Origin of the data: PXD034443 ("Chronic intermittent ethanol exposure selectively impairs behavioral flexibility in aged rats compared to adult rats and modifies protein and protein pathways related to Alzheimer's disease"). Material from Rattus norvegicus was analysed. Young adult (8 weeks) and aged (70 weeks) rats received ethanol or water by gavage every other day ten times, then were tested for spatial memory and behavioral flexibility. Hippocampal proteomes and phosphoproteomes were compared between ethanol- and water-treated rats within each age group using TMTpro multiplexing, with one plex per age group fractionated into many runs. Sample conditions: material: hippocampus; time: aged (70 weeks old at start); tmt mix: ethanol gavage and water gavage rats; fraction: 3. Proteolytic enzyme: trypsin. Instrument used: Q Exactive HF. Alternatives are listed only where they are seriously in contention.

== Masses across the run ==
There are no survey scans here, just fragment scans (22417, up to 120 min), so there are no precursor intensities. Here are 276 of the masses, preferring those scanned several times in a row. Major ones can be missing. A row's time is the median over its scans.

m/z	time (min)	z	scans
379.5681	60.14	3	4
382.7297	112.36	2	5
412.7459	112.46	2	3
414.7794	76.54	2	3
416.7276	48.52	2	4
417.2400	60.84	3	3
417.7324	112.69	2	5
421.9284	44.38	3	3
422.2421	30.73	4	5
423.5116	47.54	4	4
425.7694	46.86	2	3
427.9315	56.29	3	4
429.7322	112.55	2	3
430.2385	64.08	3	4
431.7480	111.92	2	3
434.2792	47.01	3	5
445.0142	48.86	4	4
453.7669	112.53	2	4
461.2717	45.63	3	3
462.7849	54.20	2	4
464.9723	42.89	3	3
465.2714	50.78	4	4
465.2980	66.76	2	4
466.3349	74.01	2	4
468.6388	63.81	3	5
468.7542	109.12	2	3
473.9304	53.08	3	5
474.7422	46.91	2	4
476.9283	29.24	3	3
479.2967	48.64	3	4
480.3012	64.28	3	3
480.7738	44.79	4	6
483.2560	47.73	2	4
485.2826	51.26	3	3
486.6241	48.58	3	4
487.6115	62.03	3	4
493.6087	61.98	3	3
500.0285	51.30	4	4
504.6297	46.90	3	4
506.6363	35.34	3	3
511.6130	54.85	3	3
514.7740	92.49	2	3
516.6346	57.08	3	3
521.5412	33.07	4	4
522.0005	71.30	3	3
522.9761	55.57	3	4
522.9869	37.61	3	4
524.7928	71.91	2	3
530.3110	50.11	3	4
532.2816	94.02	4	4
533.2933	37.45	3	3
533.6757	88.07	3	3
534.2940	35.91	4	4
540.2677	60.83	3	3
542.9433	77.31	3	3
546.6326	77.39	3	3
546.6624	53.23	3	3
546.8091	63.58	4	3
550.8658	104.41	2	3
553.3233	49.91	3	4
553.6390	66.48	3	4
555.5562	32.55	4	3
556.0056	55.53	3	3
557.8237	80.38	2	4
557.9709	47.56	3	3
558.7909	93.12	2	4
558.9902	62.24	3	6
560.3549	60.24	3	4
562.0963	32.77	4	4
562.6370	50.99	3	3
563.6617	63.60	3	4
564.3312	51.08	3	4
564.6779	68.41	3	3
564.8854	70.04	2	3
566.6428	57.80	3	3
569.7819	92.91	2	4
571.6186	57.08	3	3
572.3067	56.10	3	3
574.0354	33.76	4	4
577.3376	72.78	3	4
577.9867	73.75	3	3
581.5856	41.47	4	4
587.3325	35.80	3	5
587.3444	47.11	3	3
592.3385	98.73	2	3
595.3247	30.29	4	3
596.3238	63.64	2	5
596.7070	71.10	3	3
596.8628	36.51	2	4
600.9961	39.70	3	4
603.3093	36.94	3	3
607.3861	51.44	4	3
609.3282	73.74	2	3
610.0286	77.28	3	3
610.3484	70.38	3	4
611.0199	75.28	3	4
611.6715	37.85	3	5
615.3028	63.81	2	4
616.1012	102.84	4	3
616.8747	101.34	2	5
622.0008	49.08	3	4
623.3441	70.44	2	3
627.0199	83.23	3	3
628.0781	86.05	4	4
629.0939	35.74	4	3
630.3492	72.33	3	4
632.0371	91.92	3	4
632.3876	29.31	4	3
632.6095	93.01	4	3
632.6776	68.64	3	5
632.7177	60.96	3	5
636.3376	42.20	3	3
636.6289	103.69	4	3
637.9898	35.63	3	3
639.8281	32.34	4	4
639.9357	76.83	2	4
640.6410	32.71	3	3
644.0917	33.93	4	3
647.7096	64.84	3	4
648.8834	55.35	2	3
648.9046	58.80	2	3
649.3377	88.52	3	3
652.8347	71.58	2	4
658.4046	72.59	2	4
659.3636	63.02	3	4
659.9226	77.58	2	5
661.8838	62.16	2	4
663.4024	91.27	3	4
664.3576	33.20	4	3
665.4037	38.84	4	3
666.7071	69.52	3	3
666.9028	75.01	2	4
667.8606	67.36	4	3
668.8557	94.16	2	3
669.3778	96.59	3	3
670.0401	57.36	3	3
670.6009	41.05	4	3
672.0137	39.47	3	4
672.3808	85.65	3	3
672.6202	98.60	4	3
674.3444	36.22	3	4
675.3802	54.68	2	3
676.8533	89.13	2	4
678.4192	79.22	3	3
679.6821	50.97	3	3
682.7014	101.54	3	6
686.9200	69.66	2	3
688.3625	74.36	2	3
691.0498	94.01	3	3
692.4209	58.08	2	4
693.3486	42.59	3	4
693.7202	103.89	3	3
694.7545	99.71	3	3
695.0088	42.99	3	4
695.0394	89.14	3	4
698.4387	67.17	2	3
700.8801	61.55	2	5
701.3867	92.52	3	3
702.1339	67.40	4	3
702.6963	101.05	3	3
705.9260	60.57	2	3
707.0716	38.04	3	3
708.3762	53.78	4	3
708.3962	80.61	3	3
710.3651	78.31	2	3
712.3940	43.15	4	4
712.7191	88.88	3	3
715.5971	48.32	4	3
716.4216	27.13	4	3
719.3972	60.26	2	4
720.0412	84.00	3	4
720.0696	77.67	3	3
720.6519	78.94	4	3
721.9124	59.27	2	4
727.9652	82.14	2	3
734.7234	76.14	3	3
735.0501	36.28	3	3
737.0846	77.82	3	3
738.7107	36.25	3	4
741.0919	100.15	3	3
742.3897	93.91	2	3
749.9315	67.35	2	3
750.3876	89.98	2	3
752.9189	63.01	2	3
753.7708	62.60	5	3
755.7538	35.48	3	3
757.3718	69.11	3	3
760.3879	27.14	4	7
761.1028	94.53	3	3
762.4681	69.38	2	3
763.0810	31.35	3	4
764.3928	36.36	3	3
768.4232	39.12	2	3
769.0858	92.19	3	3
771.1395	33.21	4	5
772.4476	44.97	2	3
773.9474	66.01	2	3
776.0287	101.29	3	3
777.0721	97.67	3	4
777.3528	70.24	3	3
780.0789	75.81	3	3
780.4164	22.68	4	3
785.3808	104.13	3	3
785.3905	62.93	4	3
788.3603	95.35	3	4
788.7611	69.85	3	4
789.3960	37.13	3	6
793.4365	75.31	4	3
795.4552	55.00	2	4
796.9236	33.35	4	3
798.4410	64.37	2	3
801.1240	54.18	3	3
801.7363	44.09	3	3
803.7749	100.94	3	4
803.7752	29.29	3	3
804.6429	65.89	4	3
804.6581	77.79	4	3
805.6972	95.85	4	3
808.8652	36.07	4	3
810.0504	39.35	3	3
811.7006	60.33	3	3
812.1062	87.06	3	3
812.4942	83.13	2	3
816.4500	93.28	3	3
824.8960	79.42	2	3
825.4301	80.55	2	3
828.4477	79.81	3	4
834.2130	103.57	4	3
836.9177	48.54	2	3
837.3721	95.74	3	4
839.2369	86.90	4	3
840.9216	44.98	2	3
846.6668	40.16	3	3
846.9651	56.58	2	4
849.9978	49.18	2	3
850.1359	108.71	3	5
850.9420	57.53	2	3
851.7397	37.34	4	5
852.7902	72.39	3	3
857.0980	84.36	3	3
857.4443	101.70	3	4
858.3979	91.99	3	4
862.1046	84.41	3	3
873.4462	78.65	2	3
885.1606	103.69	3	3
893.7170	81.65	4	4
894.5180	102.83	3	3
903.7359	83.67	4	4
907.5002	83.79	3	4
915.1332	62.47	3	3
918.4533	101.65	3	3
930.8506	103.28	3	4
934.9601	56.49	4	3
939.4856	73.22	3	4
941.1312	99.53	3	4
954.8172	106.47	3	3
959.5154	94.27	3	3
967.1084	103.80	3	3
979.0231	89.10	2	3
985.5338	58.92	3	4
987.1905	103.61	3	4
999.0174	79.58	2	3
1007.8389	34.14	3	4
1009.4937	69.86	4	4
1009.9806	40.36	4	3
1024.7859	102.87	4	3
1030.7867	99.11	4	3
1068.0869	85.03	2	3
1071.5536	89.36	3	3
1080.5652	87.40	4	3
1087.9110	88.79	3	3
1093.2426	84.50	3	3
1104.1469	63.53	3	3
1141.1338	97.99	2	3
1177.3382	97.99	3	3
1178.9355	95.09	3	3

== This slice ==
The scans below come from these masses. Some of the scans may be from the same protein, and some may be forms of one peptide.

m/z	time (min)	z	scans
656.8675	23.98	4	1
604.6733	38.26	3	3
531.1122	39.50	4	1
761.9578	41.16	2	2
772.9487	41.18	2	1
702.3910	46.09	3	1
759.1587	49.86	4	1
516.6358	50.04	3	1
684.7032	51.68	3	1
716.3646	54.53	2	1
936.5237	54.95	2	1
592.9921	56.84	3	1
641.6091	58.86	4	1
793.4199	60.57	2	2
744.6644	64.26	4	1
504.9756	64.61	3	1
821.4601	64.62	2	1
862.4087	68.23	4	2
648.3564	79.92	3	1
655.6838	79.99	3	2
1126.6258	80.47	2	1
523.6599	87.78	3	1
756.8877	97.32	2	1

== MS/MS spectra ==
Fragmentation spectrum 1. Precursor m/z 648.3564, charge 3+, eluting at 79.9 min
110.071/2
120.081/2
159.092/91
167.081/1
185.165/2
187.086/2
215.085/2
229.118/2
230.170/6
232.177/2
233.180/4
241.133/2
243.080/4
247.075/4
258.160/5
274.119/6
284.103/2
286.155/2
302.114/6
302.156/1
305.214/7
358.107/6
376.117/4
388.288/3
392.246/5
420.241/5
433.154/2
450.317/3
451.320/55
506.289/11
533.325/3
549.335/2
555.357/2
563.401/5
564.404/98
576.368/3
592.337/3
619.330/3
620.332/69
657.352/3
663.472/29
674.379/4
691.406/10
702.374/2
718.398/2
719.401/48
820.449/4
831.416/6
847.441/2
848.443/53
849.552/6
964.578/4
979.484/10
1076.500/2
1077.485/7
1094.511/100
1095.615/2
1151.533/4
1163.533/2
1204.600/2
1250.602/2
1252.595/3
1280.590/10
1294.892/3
First choice: [TMTpro]-SNNVEMDWVLK[TMTpro]
Confidence: firm
Explained peaks:
mz,ion
159.09,W immonium
229.12,int. VE
247.08,int. MD
258.16,int. WV-CO
274.12,int. DW-CO
286.16,int. WV
302.11,int. DW
305.21,cleaved tag
358.11,int. EMD-H2O
376.12,int. EMD
392.25,b1
433.15,int. MDW
451.32,y1
506.29,b2
564.40,y2
592.34,a3
620.33,b3
663.47,y3
691.41,a4
702.37,b4-NH3
719.40,b4
820.45,a5
831.42,b5-NH3
848.44,b5
849.55,y4
964.58,y5
979.48,b6
1076.50,b7-H2O
1077.49,b7-NH3
1094.51,b7
1095.62,y6
1252.60,a8
1280.59,b8

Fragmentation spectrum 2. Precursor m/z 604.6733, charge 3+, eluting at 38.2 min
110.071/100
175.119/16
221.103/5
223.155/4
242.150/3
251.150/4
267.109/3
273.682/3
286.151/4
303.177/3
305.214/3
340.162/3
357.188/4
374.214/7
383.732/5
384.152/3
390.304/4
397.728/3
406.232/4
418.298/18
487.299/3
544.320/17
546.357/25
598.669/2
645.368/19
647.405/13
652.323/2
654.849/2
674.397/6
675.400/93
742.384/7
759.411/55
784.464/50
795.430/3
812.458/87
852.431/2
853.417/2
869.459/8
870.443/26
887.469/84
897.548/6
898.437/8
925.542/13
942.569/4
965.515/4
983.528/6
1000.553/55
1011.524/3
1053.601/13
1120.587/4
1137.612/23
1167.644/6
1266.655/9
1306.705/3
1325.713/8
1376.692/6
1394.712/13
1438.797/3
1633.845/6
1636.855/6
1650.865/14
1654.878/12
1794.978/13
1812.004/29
First choice: [TMTpro]-IQEHLQNTGLAQR
Confidence: firm
Explained peaks:
mz,ion
110.07,H immonium
175.12,y1
223.16,int. HL-CO
242.15,int. LQ
251.15,int. HL
267.11,int. EH
286.15,y2-NH3
303.18,y2
305.21,cleaved tag
357.19,y3-NH3
374.21,y3
390.30,a1
397.73,b4-H2O²⁺
418.30,b1
487.30,y4
544.32,y5
546.36,b2
598.67,prec-H2O³⁺
645.37,y6
647.41,a3
654.85,b9-NH3²⁺
675.40,b3
742.38,y7-NH3
759.41,y7
784.46,a4
795.43,b4-NH3
812.46,b4
869.46,y8-H2O
870.44,y8-NH3
887.47,y8
897.55,a5
925.54,b5
983.53,y9-NH3
1000.55,y9
1053.60,b6
1120.59,y10-NH3
1137.61,y10
1167.64,b7
1266.66,y11
1325.71,b9
1376.69,y12-H2O
1394.71,y12
1438.80,b10
1812.00,prec

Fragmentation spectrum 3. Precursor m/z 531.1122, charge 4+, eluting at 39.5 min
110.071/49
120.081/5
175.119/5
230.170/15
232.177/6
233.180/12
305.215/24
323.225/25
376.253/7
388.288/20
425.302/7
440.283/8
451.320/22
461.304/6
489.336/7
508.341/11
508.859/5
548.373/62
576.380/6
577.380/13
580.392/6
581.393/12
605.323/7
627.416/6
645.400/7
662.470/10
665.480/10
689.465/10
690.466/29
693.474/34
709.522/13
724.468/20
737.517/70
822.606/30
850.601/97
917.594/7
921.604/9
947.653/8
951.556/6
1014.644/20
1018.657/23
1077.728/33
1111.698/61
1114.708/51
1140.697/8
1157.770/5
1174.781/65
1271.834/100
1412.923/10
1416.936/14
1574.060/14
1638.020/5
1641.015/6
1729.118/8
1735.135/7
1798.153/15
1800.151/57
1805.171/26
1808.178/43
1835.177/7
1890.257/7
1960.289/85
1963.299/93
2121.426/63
First choice: [TMTpro]-K[TMTpro]IPPPK[TMTpro]PK[TMTpro]
Confidence: firm
Explained peaks:
mz,ion
305.22,cleaved tag
451.32,y1
548.37,y2
627.42,int. PPK[TMTpro]
709.52,a1
724.47,int. PPPK[TMTpro]
737.52,b1
822.61,a2
850.60,b2
947.65,b3
1077.73,y4
1174.78,y5
1271.83,y6
1574.06,b6
2121.43,prec

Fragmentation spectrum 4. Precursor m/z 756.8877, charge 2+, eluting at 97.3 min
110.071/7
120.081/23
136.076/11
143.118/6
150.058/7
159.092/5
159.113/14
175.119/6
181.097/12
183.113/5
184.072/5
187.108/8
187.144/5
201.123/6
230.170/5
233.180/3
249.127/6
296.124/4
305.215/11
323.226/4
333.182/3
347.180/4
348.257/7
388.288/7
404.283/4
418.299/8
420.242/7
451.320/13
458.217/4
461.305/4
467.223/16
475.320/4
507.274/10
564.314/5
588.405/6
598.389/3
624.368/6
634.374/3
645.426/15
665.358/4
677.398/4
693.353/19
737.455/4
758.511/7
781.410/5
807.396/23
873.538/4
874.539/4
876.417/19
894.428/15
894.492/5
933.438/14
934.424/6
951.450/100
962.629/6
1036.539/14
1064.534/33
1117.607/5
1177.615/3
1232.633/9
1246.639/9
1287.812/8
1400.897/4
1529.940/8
First choice: [TMTpro]-DSWNSGIISVM
Confidence: firm
Explained peaks:
mz,ion
150.06,y1
159.09,W immonium
159.11,int. SV-CO
183.11,int. IS-H2O
187.11,int. SV
201.12,int. IS
249.13,y2
305.22,cleaved tag
420.24,b1
507.27,b2
665.36,a3
693.35,b3
807.40,b4
876.42,b5-H2O
894.43,b5
933.44,b6-H2O
934.42,b6-NH3
951.45,b6
1036.54,a7
1064.53,b7
1177.62,b8
1246.64,b9-H2O

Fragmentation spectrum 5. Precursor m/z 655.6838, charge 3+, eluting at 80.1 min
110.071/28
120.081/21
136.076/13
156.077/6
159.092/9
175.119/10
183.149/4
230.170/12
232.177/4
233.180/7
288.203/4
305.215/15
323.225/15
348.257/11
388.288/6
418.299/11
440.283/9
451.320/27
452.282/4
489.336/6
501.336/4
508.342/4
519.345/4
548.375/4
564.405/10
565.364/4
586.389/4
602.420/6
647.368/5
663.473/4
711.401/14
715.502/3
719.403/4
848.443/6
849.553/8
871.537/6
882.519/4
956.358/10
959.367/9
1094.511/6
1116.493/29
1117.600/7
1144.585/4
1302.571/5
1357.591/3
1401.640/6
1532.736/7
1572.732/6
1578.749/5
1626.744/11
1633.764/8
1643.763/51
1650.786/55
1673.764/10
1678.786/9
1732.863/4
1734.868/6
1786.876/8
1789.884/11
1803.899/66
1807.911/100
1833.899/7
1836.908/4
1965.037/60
First choice: [TMTpro]-SNNVEMDWVLK[TMTpro] with a sodium ion in place of a proton (+21.982 Da); the site is not settled
Confidence: tentative
Explained peaks:
mz,ion
159.09,W immonium
305.22,cleaved tag
451.32,y1
564.41,y2
663.47,y3
719.40,b4
848.44,b5
849.55,y4
1116.49,b7
1117.60,y6
1302.57,b8
1401.64,b9
1965.04,prec

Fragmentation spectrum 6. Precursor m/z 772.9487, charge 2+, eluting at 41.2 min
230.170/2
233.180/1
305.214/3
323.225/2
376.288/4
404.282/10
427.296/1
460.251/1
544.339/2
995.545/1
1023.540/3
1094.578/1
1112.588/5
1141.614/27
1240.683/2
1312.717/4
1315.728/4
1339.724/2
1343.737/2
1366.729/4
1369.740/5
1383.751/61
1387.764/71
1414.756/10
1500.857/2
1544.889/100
First choice: [TMTpro]-VPQATAEAK[TMTpro] with a sodium ion in place of a proton (+21.982 Da); the site is not settled
Confidence: tentative
Explained peaks:
mz,ion
305.21,cleaved tag
376.29,a1
404.28,b1
995.55,a7
1023.54,b7
1094.58,b8
1141.61,y8
1544.89,prec

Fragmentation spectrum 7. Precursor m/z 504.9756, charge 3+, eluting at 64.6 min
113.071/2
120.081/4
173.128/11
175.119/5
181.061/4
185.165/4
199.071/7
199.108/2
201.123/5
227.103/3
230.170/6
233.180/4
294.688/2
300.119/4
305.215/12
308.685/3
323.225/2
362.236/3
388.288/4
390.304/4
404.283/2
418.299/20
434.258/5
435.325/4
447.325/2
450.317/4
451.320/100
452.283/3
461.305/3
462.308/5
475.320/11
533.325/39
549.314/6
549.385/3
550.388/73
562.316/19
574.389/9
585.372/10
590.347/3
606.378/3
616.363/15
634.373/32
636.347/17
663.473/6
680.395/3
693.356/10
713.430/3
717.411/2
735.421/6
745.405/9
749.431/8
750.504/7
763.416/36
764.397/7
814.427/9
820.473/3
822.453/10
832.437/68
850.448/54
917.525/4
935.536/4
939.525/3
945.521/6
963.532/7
First choice: [TMTpro]-LDTESLVK[TMTpro]
Confidence: firm
Explained peaks:
mz,ion
173.13,int. SL-CO
201.12,int. SL
305.22,cleaved tag
390.30,a1
418.30,b1
451.32,y1
533.33,b2
550.39,y2
606.38,a3
616.36,b3-H2O
634.37,b3
663.47,y3
735.42,a4
745.41,b4-H2O
750.50,y4
763.42,b4
822.45,a5
832.44,b5-H2O
850.45,b5
935.54,a6
945.52,b6-H2O
963.53,b6
Looks chimeric with: [TMTpro]-EQMAISGGFIR [z=3] - y1 175.12, y5 549.31, b2 562.32, y6 636.35, b3 693.36, y7 749.43, b4 764.40, y8 820.47

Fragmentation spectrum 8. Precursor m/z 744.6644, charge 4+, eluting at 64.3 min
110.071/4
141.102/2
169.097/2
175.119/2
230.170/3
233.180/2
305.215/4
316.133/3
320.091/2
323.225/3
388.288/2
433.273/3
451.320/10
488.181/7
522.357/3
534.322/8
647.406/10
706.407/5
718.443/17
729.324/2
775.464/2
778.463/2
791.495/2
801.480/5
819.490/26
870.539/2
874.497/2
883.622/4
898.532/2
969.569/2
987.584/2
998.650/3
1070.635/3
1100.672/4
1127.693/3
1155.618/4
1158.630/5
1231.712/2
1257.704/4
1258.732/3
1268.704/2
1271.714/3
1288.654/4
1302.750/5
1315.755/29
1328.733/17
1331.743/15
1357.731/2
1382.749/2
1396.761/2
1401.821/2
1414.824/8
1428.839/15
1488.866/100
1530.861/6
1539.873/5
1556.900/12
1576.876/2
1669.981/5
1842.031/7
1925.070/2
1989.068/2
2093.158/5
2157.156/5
First choice: [TMTpro]-QTLATPAM[Oxidation]GDIQIGMEDK[TMTpro]K[TMTpro]
Confidence: firm
Explained peaks:
mz,ion
141.10,int. PA-CO
169.10,int. PA
305.22,cleaved tag
316.13,int. PAM[Oxidation]
320.09,int. M[Oxidation]GD
433.27,b1
451.32,y1
488.18,int. PAM[Oxidation]GD
534.32,b2
647.41,b3
706.41,y7-NH3²⁺
718.44,b4
791.50,a5
801.48,b5-H2O
819.49,b5
883.62,y2
898.53,b6-H2O
969.57,b7-H2O
987.58,b7
998.65,y3
1127.69,y4
1258.73,y5
1288.65,b10-H2O
1315.76,y6
1428.84,y7
1539.87,y8-NH3
1556.90,y8
1669.98,y9
1842.03,y11
1925.07,y12-CH4SO
1989.07,y12
2093.16,y14-CH4SO
2157.16,y14

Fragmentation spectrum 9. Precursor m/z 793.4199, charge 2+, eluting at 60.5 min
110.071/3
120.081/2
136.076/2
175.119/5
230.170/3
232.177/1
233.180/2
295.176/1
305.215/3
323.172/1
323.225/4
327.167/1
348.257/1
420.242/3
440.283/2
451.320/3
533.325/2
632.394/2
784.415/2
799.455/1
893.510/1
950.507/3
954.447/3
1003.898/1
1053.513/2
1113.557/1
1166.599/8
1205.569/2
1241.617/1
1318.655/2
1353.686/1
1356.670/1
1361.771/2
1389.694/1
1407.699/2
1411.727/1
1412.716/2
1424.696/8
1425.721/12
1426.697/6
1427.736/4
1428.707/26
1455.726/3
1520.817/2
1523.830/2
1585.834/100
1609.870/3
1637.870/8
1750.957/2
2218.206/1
First choice: [TMTpro]-DLVSC[Carbamidomethyl]AYQVAR
Confidence: good
Explained peaks:
mz,ion
136.08,Y immonium
175.12,y1
305.22,cleaved tag
420.24,b1
533.33,b2
632.39,b3
784.42,prec-H2O²⁺
954.45,y8
1053.51,y9
1113.56,b7
1166.60,y10
1241.62,b8
1411.73,b10
1585.83,prec

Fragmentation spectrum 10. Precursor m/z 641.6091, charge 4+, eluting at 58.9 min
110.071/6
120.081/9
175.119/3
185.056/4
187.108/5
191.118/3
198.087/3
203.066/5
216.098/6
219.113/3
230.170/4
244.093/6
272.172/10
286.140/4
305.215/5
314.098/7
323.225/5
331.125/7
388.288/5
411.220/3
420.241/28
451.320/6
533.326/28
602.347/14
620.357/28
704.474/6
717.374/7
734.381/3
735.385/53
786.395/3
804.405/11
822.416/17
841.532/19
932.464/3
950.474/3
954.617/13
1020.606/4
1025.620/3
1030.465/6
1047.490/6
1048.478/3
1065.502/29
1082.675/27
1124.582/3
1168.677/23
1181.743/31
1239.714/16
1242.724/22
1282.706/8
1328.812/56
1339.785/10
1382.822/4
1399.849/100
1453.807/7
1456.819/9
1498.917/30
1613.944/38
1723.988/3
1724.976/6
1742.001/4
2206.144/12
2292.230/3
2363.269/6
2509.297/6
First choice: [TMTpro]-DLSDSQDVAFVQLHK[TMTpro]PR
Confidence: firm
Explained peaks:
mz,ion
110.07,H immonium
120.08,F immonium
175.12,y1
185.06,int. SD-H2O
191.12,int. AF-CO
198.09,int. SQ-H2O
203.07,int. SD
216.10,int. SQ
219.11,int. AF
244.09,int. QD
272.17,y2
286.14,int. DVA
305.22,cleaved tag
331.13,int. DSQ
420.24,b1
533.33,b2
602.35,b3-H2O
620.36,b3
704.47,y3
717.37,b4-H2O
735.39,b4
804.41,b5-H2O
822.42,b5
841.53,y4
932.46,b6-H2O
950.47,b6
954.62,y5
1047.49,b7-H2O
1048.48,b7-NH3
1065.50,b7
1082.68,y6
1181.74,y7
1328.81,y8
1382.82,y9-NH3
1399.85,y9
1498.92,y10
1613.94,y11
1723.99,y12-H2O
1724.98,y12-NH3
1742.00,y12
2292.23,b15

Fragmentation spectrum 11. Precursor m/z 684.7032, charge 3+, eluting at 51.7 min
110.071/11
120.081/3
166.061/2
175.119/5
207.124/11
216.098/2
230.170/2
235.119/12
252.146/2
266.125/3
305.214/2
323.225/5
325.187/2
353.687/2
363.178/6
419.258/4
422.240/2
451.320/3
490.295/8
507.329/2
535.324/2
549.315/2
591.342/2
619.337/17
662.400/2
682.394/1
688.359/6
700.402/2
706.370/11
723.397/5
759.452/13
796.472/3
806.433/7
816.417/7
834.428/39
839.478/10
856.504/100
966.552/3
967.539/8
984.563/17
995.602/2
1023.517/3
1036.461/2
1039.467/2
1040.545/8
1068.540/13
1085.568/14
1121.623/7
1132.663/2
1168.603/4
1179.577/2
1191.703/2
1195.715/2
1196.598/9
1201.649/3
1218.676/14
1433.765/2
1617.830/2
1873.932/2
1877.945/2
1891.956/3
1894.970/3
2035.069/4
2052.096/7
First choice: [TMTpro]-NAESQPHQPPLNIFR
Confidence: firm
Explained peaks:
mz,ion
110.07,H immonium
120.08,F immonium
175.12,y1
207.12,int. PH-CO
216.10,int. SQ
235.12,int. PH
266.13,int. HQ
305.21,cleaved tag
325.19,int. PLN
363.18,int. QPH
419.26,b1
422.24,int. PPLN
490.30,b2
535.32,int. PPLNI
549.32,y4
591.34,a3
619.34,b3
662.40,y5
682.39,int. PPLNIF
688.36,b4-H2O
706.37,b4
759.45,y6
806.43,a5
816.42,b5-H2O
834.43,b5
839.48,y7-NH3
856.50,y7
967.54,y8-NH3
984.56,y8
1040.55,a7
1068.54,b7
1121.62,y9
1168.60,a8
1179.58,b8-NH3
1196.60,b8
1201.65,y10-NH3
1218.68,y10
1433.77,y12
1617.83,b12
2052.10,prec

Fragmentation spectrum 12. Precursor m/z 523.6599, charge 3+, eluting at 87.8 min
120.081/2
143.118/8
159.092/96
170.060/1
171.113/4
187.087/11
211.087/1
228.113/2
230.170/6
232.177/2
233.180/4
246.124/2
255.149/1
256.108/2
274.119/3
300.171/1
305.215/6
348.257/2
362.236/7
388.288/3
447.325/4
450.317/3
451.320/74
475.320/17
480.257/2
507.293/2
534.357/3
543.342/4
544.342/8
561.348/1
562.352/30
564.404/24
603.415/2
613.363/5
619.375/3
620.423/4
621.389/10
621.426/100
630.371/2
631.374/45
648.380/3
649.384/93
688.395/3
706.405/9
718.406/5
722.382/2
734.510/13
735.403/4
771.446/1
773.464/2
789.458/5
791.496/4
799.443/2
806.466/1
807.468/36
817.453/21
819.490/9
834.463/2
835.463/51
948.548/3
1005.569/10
First choice: [TMTpro]-GLSSWLGLK[TMTpro]
Confidence: firm
Explained peaks:
mz,ion
143.12,int. LG-CO
159.09,W immonium
171.11,int. LG
246.12,int. SW-CO
256.11,int. SW-H2O
274.12,int. SW
300.17,int. WL
305.22,cleaved tag
362.24,b1
447.33,a2
451.32,y1
475.32,b2
534.36,a3
544.34,b3-H2O
562.35,b3
564.40,y2
603.42,y3-H2O
621.39,a4
621.43,y3
631.37,b4-H2O
649.38,b4
734.51,y4
807.47,a5
817.45,b5-H2O
835.46,b5
948.55,b6
1005.57,b7

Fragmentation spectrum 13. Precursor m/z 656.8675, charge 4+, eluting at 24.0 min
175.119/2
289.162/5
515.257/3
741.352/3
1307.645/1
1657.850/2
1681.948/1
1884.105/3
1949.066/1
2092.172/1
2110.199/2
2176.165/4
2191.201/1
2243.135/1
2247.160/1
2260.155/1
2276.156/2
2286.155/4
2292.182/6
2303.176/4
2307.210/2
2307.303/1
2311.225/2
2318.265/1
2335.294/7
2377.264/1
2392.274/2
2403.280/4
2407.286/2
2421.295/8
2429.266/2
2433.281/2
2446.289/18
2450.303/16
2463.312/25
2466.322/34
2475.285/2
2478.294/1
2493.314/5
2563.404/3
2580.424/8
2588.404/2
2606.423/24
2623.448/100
First choice: [TMTpro]-EK[TMTpro]TPPRPQGQRPEPENR
Confidence: good
Explained peaks:
mz,ion
175.12,y1
289.16,y2
515.26,y4
741.35,y6
1307.65,y11
1657.85,y14
1884.11,b11
2092.17,b13-H2O
2110.20,b13
2191.20,y16
2318.27,b15-H2O

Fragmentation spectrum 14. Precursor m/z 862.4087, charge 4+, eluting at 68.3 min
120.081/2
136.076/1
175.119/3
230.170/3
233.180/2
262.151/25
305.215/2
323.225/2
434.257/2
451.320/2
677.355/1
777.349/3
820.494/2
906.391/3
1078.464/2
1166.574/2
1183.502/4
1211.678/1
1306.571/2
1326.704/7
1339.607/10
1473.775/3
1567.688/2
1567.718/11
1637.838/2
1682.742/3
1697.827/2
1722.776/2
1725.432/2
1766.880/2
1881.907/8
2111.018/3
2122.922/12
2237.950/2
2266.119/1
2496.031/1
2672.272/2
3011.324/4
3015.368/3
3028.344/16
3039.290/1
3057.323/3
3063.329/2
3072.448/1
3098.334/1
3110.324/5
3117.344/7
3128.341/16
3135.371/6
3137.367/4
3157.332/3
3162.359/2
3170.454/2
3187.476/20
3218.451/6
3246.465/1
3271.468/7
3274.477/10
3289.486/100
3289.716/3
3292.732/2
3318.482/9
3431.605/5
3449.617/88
First choice: [TMTpro]-ESK[TMTpro]EEDFYEDLDRFEENGTQDSR
Confidence: good
Explained peaks:
mz,ion
120.08,F immonium
136.08,Y immonium
175.12,y1
262.15,y2
305.22,cleaved tag
434.26,b1
777.35,y7
906.39,y8
1211.68,b5
1326.70,b6
1473.78,b7

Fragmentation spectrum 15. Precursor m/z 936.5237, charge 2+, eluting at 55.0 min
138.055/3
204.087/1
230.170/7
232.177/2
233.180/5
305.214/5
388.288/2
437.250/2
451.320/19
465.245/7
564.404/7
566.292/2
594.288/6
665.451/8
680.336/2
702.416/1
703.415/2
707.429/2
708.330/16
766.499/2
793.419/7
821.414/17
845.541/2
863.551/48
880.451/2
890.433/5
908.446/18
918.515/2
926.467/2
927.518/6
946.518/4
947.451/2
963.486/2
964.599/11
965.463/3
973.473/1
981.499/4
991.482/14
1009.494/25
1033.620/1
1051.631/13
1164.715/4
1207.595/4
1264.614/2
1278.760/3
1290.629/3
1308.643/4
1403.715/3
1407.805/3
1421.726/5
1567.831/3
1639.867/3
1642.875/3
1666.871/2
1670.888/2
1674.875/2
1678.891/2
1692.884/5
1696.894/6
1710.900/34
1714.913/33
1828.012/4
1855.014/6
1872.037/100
First choice: [TMTpro]-C[Carbamidomethyl]ENLSTPTTLK[TMTpro]
Confidence: firm
Explained peaks:
mz,ion
305.21,cleaved tag
437.25,a1
451.32,y1
465.25,b1
564.40,y2
566.29,a2
594.29,b2
665.45,y3
680.34,a3
708.33,b3
766.50,y4
793.42,a4
821.41,b4
845.54,y5-H2O
863.55,y5
880.45,a5
890.43,b5-H2O
908.45,b5
927.52,prec-H2O²⁺
964.60,y6
981.50,a6
991.48,b6-H2O
1009.49,b6
1033.62,y7-H2O
1051.63,y7
1164.72,y8
1207.60,b8
1278.76,y9
1290.63,b9-H2O
1308.64,b9
1403.72,b10-H2O
1407.81,y10
1421.73,b10
1872.04,prec

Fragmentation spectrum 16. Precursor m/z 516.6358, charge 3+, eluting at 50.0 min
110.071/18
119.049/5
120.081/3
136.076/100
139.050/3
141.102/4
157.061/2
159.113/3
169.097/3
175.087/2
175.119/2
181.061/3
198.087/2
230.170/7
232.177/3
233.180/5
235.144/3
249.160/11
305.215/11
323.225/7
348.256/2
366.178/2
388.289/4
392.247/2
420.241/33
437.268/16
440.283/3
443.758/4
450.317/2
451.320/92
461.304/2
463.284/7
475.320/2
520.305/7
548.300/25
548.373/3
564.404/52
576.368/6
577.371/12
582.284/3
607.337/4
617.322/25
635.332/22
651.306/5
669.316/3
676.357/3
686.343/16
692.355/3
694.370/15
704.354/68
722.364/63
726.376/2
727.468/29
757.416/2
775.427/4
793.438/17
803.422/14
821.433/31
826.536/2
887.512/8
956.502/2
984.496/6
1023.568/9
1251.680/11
First choice: [TMTpro]-DQSSVYLK[TMTpro]
Confidence: firm
Explained peaks:
mz,ion
136.08,Y immonium
305.22,cleaved tag
392.25,a1
420.24,b1
451.32,y1
520.31,a2
548.30,b2
564.40,y2
607.34,a3
617.32,b3-H2O
635.33,b3
694.37,a4
704.35,b4-H2O
722.36,b4
727.47,y3
793.44,a5
803.42,b5-H2O
821.43,b5
826.54,y4
956.50,a6
984.50,b6

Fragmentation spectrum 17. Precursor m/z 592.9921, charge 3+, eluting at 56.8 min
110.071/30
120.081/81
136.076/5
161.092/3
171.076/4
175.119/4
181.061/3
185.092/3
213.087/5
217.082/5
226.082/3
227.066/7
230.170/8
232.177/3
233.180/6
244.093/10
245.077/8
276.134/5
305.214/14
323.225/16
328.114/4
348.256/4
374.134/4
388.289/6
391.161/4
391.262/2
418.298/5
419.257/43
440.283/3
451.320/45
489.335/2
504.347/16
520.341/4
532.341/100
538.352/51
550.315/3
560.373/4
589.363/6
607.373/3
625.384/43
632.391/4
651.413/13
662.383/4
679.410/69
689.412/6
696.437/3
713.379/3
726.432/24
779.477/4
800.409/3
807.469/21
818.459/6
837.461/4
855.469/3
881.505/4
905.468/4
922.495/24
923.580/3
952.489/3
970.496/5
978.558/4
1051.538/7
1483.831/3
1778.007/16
First choice: [TMTpro]-NLFQDETSSK[TMTpro]
Confidence: firm
Explained peaks:
mz,ion
120.08,F immonium
217.08,int. DE-CO
227.07,int. DE-H2O
244.09,int. QD
245.08,int. DE
276.13,int. FQ
305.21,cleaved tag
391.16,int. FQD
391.26,a1
419.26,b1
451.32,y1
504.35,a2
520.34,y2-H2O
532.34,b2
538.35,y2
607.37,y3-H2O
625.38,y3
651.41,a3
662.38,b3-NH3
679.41,b3
726.43,y4
779.48,a4
807.47,b4
837.46,y5-H2O
855.47,y5
905.47,b5-NH3
922.50,b5
952.49,y6-H2O
970.50,y6
1051.54,b6

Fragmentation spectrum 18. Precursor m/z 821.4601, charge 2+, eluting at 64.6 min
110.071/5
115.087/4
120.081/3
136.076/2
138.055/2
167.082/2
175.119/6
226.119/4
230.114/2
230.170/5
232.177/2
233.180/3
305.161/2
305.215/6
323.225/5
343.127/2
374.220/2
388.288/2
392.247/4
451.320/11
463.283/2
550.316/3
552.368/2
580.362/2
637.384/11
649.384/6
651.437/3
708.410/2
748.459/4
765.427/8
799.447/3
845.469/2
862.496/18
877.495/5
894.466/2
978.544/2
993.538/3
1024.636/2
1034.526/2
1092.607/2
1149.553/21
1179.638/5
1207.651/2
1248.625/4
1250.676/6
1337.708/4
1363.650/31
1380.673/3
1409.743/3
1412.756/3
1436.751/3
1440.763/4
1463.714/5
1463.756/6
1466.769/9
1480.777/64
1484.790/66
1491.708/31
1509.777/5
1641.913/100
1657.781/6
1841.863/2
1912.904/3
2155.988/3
First choice: [TMTpro]-SASVVETQTLFR
Confidence: good
Explained peaks:
mz,ion
120.08,F immonium
175.12,y1
305.16,y2-NH3
305.22,cleaved tag
392.25,b1
463.28,b2
550.32,b3
649.38,b4
748.46,b5
765.43,y6
877.50,b6
894.47,y7
978.54,b7
993.54,y8
1092.61,y9
1179.64,y10
1207.65,b9
1250.68,y11
1641.91,prec

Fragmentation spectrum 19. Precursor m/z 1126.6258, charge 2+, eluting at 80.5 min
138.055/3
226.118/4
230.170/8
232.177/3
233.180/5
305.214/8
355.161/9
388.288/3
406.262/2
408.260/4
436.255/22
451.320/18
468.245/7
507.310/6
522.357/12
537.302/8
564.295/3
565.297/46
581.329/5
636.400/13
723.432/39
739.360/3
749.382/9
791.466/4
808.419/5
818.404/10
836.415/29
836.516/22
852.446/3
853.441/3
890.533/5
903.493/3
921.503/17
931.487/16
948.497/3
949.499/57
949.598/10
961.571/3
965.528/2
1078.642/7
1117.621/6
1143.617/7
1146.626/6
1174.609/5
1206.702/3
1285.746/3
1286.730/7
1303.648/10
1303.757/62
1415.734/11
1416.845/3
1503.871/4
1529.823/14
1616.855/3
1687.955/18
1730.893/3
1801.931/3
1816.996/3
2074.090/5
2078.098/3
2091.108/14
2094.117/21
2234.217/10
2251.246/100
First choice: [TMTpro]-MEPSSLPQEIISNAK[TMTpro]
Confidence: firm
Explained peaks:
mz,ion
226.12,int. PQ
305.21,cleaved tag
355.16,int. PQE
408.26,a1
436.26,b1
451.32,y1
468.25,int. LPQE
522.36,y2
537.30,a2
565.30,b2
581.33,int. PQEII
636.40,y3
723.43,y4
749.38,b4
808.42,a5
818.40,b5-H2O
836.42,b5
836.52,y5
921.50,a6
931.49,b6-H2O
949.50,b6
949.60,y6
1078.64,y7
1117.62,prec-H2O²⁺
1174.61,b8
1206.70,y8
1285.75,y9-H2O
1286.73,y9-NH3
1303.65,b9
1303.76,y9
1416.85,y10
1503.87,y11
1529.82,b11
1616.86,b12
1687.96,y13
1730.89,b13
1801.93,b14
1817.00,y14

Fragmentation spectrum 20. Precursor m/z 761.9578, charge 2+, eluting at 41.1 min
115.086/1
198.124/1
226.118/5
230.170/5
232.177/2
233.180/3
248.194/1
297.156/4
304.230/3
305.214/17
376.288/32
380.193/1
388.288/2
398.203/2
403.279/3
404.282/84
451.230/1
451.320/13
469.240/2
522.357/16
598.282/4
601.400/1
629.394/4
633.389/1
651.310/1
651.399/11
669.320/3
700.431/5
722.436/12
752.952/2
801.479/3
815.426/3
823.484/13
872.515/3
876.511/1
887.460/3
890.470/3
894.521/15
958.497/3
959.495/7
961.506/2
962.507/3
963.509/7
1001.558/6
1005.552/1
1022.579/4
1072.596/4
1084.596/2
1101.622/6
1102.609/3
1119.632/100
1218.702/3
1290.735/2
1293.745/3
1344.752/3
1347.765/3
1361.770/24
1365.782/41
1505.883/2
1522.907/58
First choice: [TMTpro]-VPQATAEAK[TMTpro]
Confidence: firm
Explained peaks:
mz,ion
198.12,int. PQ-CO
226.12,int. PQ
297.16,int. PQA
305.21,cleaved tag
376.29,a1
398.20,int. PQAT
404.28,b1
451.32,y1
469.24,int. PQATA
522.36,y2
598.28,int. PQATAE
601.40,a3
629.39,b3
633.39,y3-H2O
651.40,y3
700.43,b4
722.44,y4
752.95,prec-H2O²⁺
801.48,b5
823.48,y5
872.52,b6
876.51,y6-H2O
894.52,y6
1001.56,b7
1005.55,y7-NH3
1022.58,y7
1072.60,b8
1101.62,y8-H2O
1102.61,y8-NH3
1119.63,y8
1522.91,prec

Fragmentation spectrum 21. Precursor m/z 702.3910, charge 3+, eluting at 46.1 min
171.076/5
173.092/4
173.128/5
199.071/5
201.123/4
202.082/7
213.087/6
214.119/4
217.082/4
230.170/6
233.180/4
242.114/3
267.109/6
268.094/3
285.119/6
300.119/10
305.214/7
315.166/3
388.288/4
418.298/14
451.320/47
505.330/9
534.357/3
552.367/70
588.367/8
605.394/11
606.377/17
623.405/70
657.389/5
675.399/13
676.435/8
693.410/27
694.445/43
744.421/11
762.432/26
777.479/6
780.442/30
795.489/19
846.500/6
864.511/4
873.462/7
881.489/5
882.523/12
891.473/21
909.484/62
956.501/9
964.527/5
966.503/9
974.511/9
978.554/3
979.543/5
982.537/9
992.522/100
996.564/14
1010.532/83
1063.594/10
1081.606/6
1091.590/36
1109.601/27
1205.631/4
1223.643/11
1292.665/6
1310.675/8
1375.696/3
First choice: [TMTpro]-LSTSSETVNSTAATK[TMTpro]
Confidence: firm
Explained peaks:
mz,ion
173.09,int. TA
173.13,int. TV-CO
199.07,int. SE-H2O
201.12,int. TV
202.08,int. NS
214.12,int. VN
217.08,int. SE
305.21,cleaved tag
315.17,int. TVN
418.30,b1
451.32,y1
505.33,b2
534.36,y2-H2O
552.37,y2
588.37,b3-H2O
605.39,y3-H2O
606.38,b3
623.41,y3
675.40,b4-H2O
676.44,y4-H2O
693.41,b4
694.45,y4
762.43,b5-H2O
777.48,y5-H2O
780.44,b5
795.49,y5
864.51,y6-H2O
881.49,a6
882.52,y6
891.47,b6-H2O
909.48,b6
978.55,y7-H2O
979.54,y7-NH3
982.54,a7
992.52,b7-H2O
996.56,y7
1010.53,b7
1081.61,a8
1091.59,b8-H2O
1109.60,b8
1205.63,b9-H2O
1223.64,b9
1292.67,b10-H2O
1310.68,b10

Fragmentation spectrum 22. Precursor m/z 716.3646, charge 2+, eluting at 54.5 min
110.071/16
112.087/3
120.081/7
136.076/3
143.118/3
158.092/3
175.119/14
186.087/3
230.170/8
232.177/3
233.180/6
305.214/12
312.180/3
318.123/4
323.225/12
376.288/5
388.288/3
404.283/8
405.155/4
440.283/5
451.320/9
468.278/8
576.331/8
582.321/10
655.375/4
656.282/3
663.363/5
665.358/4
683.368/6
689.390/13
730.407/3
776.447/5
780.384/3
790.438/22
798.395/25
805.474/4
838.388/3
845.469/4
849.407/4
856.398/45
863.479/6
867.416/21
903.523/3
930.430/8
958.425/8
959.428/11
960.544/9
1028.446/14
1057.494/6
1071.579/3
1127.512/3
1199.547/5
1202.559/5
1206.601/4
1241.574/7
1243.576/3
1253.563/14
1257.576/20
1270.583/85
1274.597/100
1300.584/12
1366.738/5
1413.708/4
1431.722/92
First choice: [TMTpro]-VGDSLSFSC[Carbamidomethyl]R
Confidence: firm
Explained peaks:
mz,ion
112.09,R-NH3 immonium
120.08,F immonium
158.09,y1-NH3
175.12,y1
305.21,cleaved tag
318.12,y2-NH3
376.29,a1
404.28,b1
405.16,y3-NH3
576.33,b3
656.28,y5
663.36,b4
776.45,b5
838.39,y7-H2O
845.47,b6-H2O
856.40,y7
863.48,b6
1028.45,y9
1431.72,prec

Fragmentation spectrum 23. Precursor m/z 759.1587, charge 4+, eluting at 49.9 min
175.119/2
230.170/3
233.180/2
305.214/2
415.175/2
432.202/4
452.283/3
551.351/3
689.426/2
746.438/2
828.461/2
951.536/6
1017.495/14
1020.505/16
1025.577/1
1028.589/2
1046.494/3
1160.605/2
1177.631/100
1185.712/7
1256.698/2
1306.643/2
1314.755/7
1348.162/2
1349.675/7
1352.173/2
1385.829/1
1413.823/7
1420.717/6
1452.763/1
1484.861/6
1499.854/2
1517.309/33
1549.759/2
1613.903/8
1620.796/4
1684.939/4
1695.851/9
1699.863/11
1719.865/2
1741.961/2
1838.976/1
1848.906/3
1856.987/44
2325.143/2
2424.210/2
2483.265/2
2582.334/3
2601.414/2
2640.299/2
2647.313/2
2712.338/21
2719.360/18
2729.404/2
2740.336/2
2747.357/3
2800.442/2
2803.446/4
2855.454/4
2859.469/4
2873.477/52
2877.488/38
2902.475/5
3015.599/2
First choice: [TMTpro]-FVSK[TMTpro]DEVAEAGDPESK[TMTpro]PC[Carbamidomethyl]R
Confidence: firm
Explained peaks:
mz,ion
175.12,y1
305.21,cleaved tag
415.18,y3-NH3
432.20,y3
452.28,b1
551.35,b2
746.44,int. PESK[TMTpro]
951.54,y5
1160.61,y7-NH3
1177.63,y7
1185.71,b5
1314.76,b6
1349.68,y9
1385.83,a7
1413.82,b7
1420.72,y10
1484.86,b8
1517.31,prec²⁺
1549.76,y11
1613.90,b9
1620.80,y12
1684.94,b10
1719.87,y13
1741.96,b11
1838.98,b12-H2O
1848.91,y14
1856.99,b12
2483.27,y17
2582.33,y18

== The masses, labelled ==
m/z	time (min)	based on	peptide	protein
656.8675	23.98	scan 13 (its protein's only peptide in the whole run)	[TMTpro]-EK[TMTpro]TPPRPQGQRPEPENR	Rnf185 (rests on one peptide)
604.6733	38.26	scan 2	[TMTpro]-IQEHLQNTGLAQR	Htt
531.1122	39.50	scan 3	[TMTpro]-K[TMTpro]IPPPK[TMTpro]PK[TMTpro]	Nyap2
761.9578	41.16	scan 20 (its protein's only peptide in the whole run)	[TMTpro]-VPQATAEAK[TMTpro]	Cend1 (rests on one peptide)
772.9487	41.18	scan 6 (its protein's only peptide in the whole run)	[TMTpro]-VPQATAEAK[TMTpro] with a sodium ion in place of a proton (+21.982 Da); the site is not settled (only a guess)	Cend1, if the peptide is right (rests on one peptide)
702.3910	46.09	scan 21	[TMTpro]-LSTSSETVNSTAATK[TMTpro]	Nyap2
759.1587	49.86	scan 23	[TMTpro]-FVSK[TMTpro]DEVAEAGDPESK[TMTpro]PC[Carbamidomethyl]R	Htt
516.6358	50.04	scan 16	[TMTpro]-DQSSVYLK[TMTpro]	Htt
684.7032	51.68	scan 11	[TMTpro]-NAESQPHQPPLNIFR	Rims1
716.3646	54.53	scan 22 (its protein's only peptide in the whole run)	[TMTpro]-VGDSLSFSC[Carbamidomethyl]R	Cfh (rests on one peptide)
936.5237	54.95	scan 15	[TMTpro]-C[Carbamidomethyl]ENLSTPTTLK[TMTpro]	Htt
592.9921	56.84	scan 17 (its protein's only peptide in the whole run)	[TMTpro]-NLFQDETSSK[TMTpro]	Zfp483 (rests on one peptide)
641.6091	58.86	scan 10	[TMTpro]-DLSDSQDVAFVQLHK[TMTpro]PR	Camsap1
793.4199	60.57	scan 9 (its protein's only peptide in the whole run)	[TMTpro]-DLVSC[Carbamidomethyl]AYQVAR	Fgfr1 (rests on one peptide)
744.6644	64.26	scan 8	[TMTpro]-QTLATPAM[Oxidation]GDIQIGMEDK[TMTpro]K[TMTpro]	Rims1
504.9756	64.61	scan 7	[TMTpro]-LDTESLVK[TMTpro]	Htt
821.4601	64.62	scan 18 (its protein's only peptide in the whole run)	[TMTpro]-SASVVETQTLFR	Gramd1a (rests on one peptide)
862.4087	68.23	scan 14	[TMTpro]-ESK[TMTpro]EEDFYEDLDRFEENGTQDSR	Gucy1b1
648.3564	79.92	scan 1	[TMTpro]-SNNVEMDWVLK[TMTpro]	Hnrnph1
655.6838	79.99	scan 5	[TMTpro]-SNNVEMDWVLK[TMTpro], carrying a sodium ion in place of a proton (+21.982 Da) at an undetermined site (only a guess)	Hnrnph1, if the peptide is right
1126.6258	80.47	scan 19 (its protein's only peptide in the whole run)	[TMTpro]-MEPSSLPQEIISNAK[TMTpro]	Cacna1e (rests on one peptide)
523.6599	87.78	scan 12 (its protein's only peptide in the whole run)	[TMTpro]-GLSSWLGLK[TMTpro]	Syap1 (rests on one peptide)
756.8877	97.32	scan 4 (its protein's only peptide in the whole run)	[TMTpro]-DSWNSGIISVM	Micos13 (rests on one peptide)

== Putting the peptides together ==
- Scans 2, 7, 15, 16 and 23: 5 peptides of Huntingtin (Htt, P51111). These scans cover residues 618-636, 927-934, 1931-1941, 2009-2021 and 2862-2869 of its 3110 residues.
- Scans 3 and 21: 2 peptides of Neuronal tyrosine-phosphorylated phosphoinositide-3-kinase adaptor 2 (Nyap2, A0A8I5ZK71). These scans cover residues 151-165 and 221-228 of its 749 residues.
- Scans 8 and 11: 2 peptides of Regulating synaptic membrane exocytosis protein 1 (Rims1, Q9JIR4). These scans cover residues 72-86 and 1455-1473 of its 1615 residues.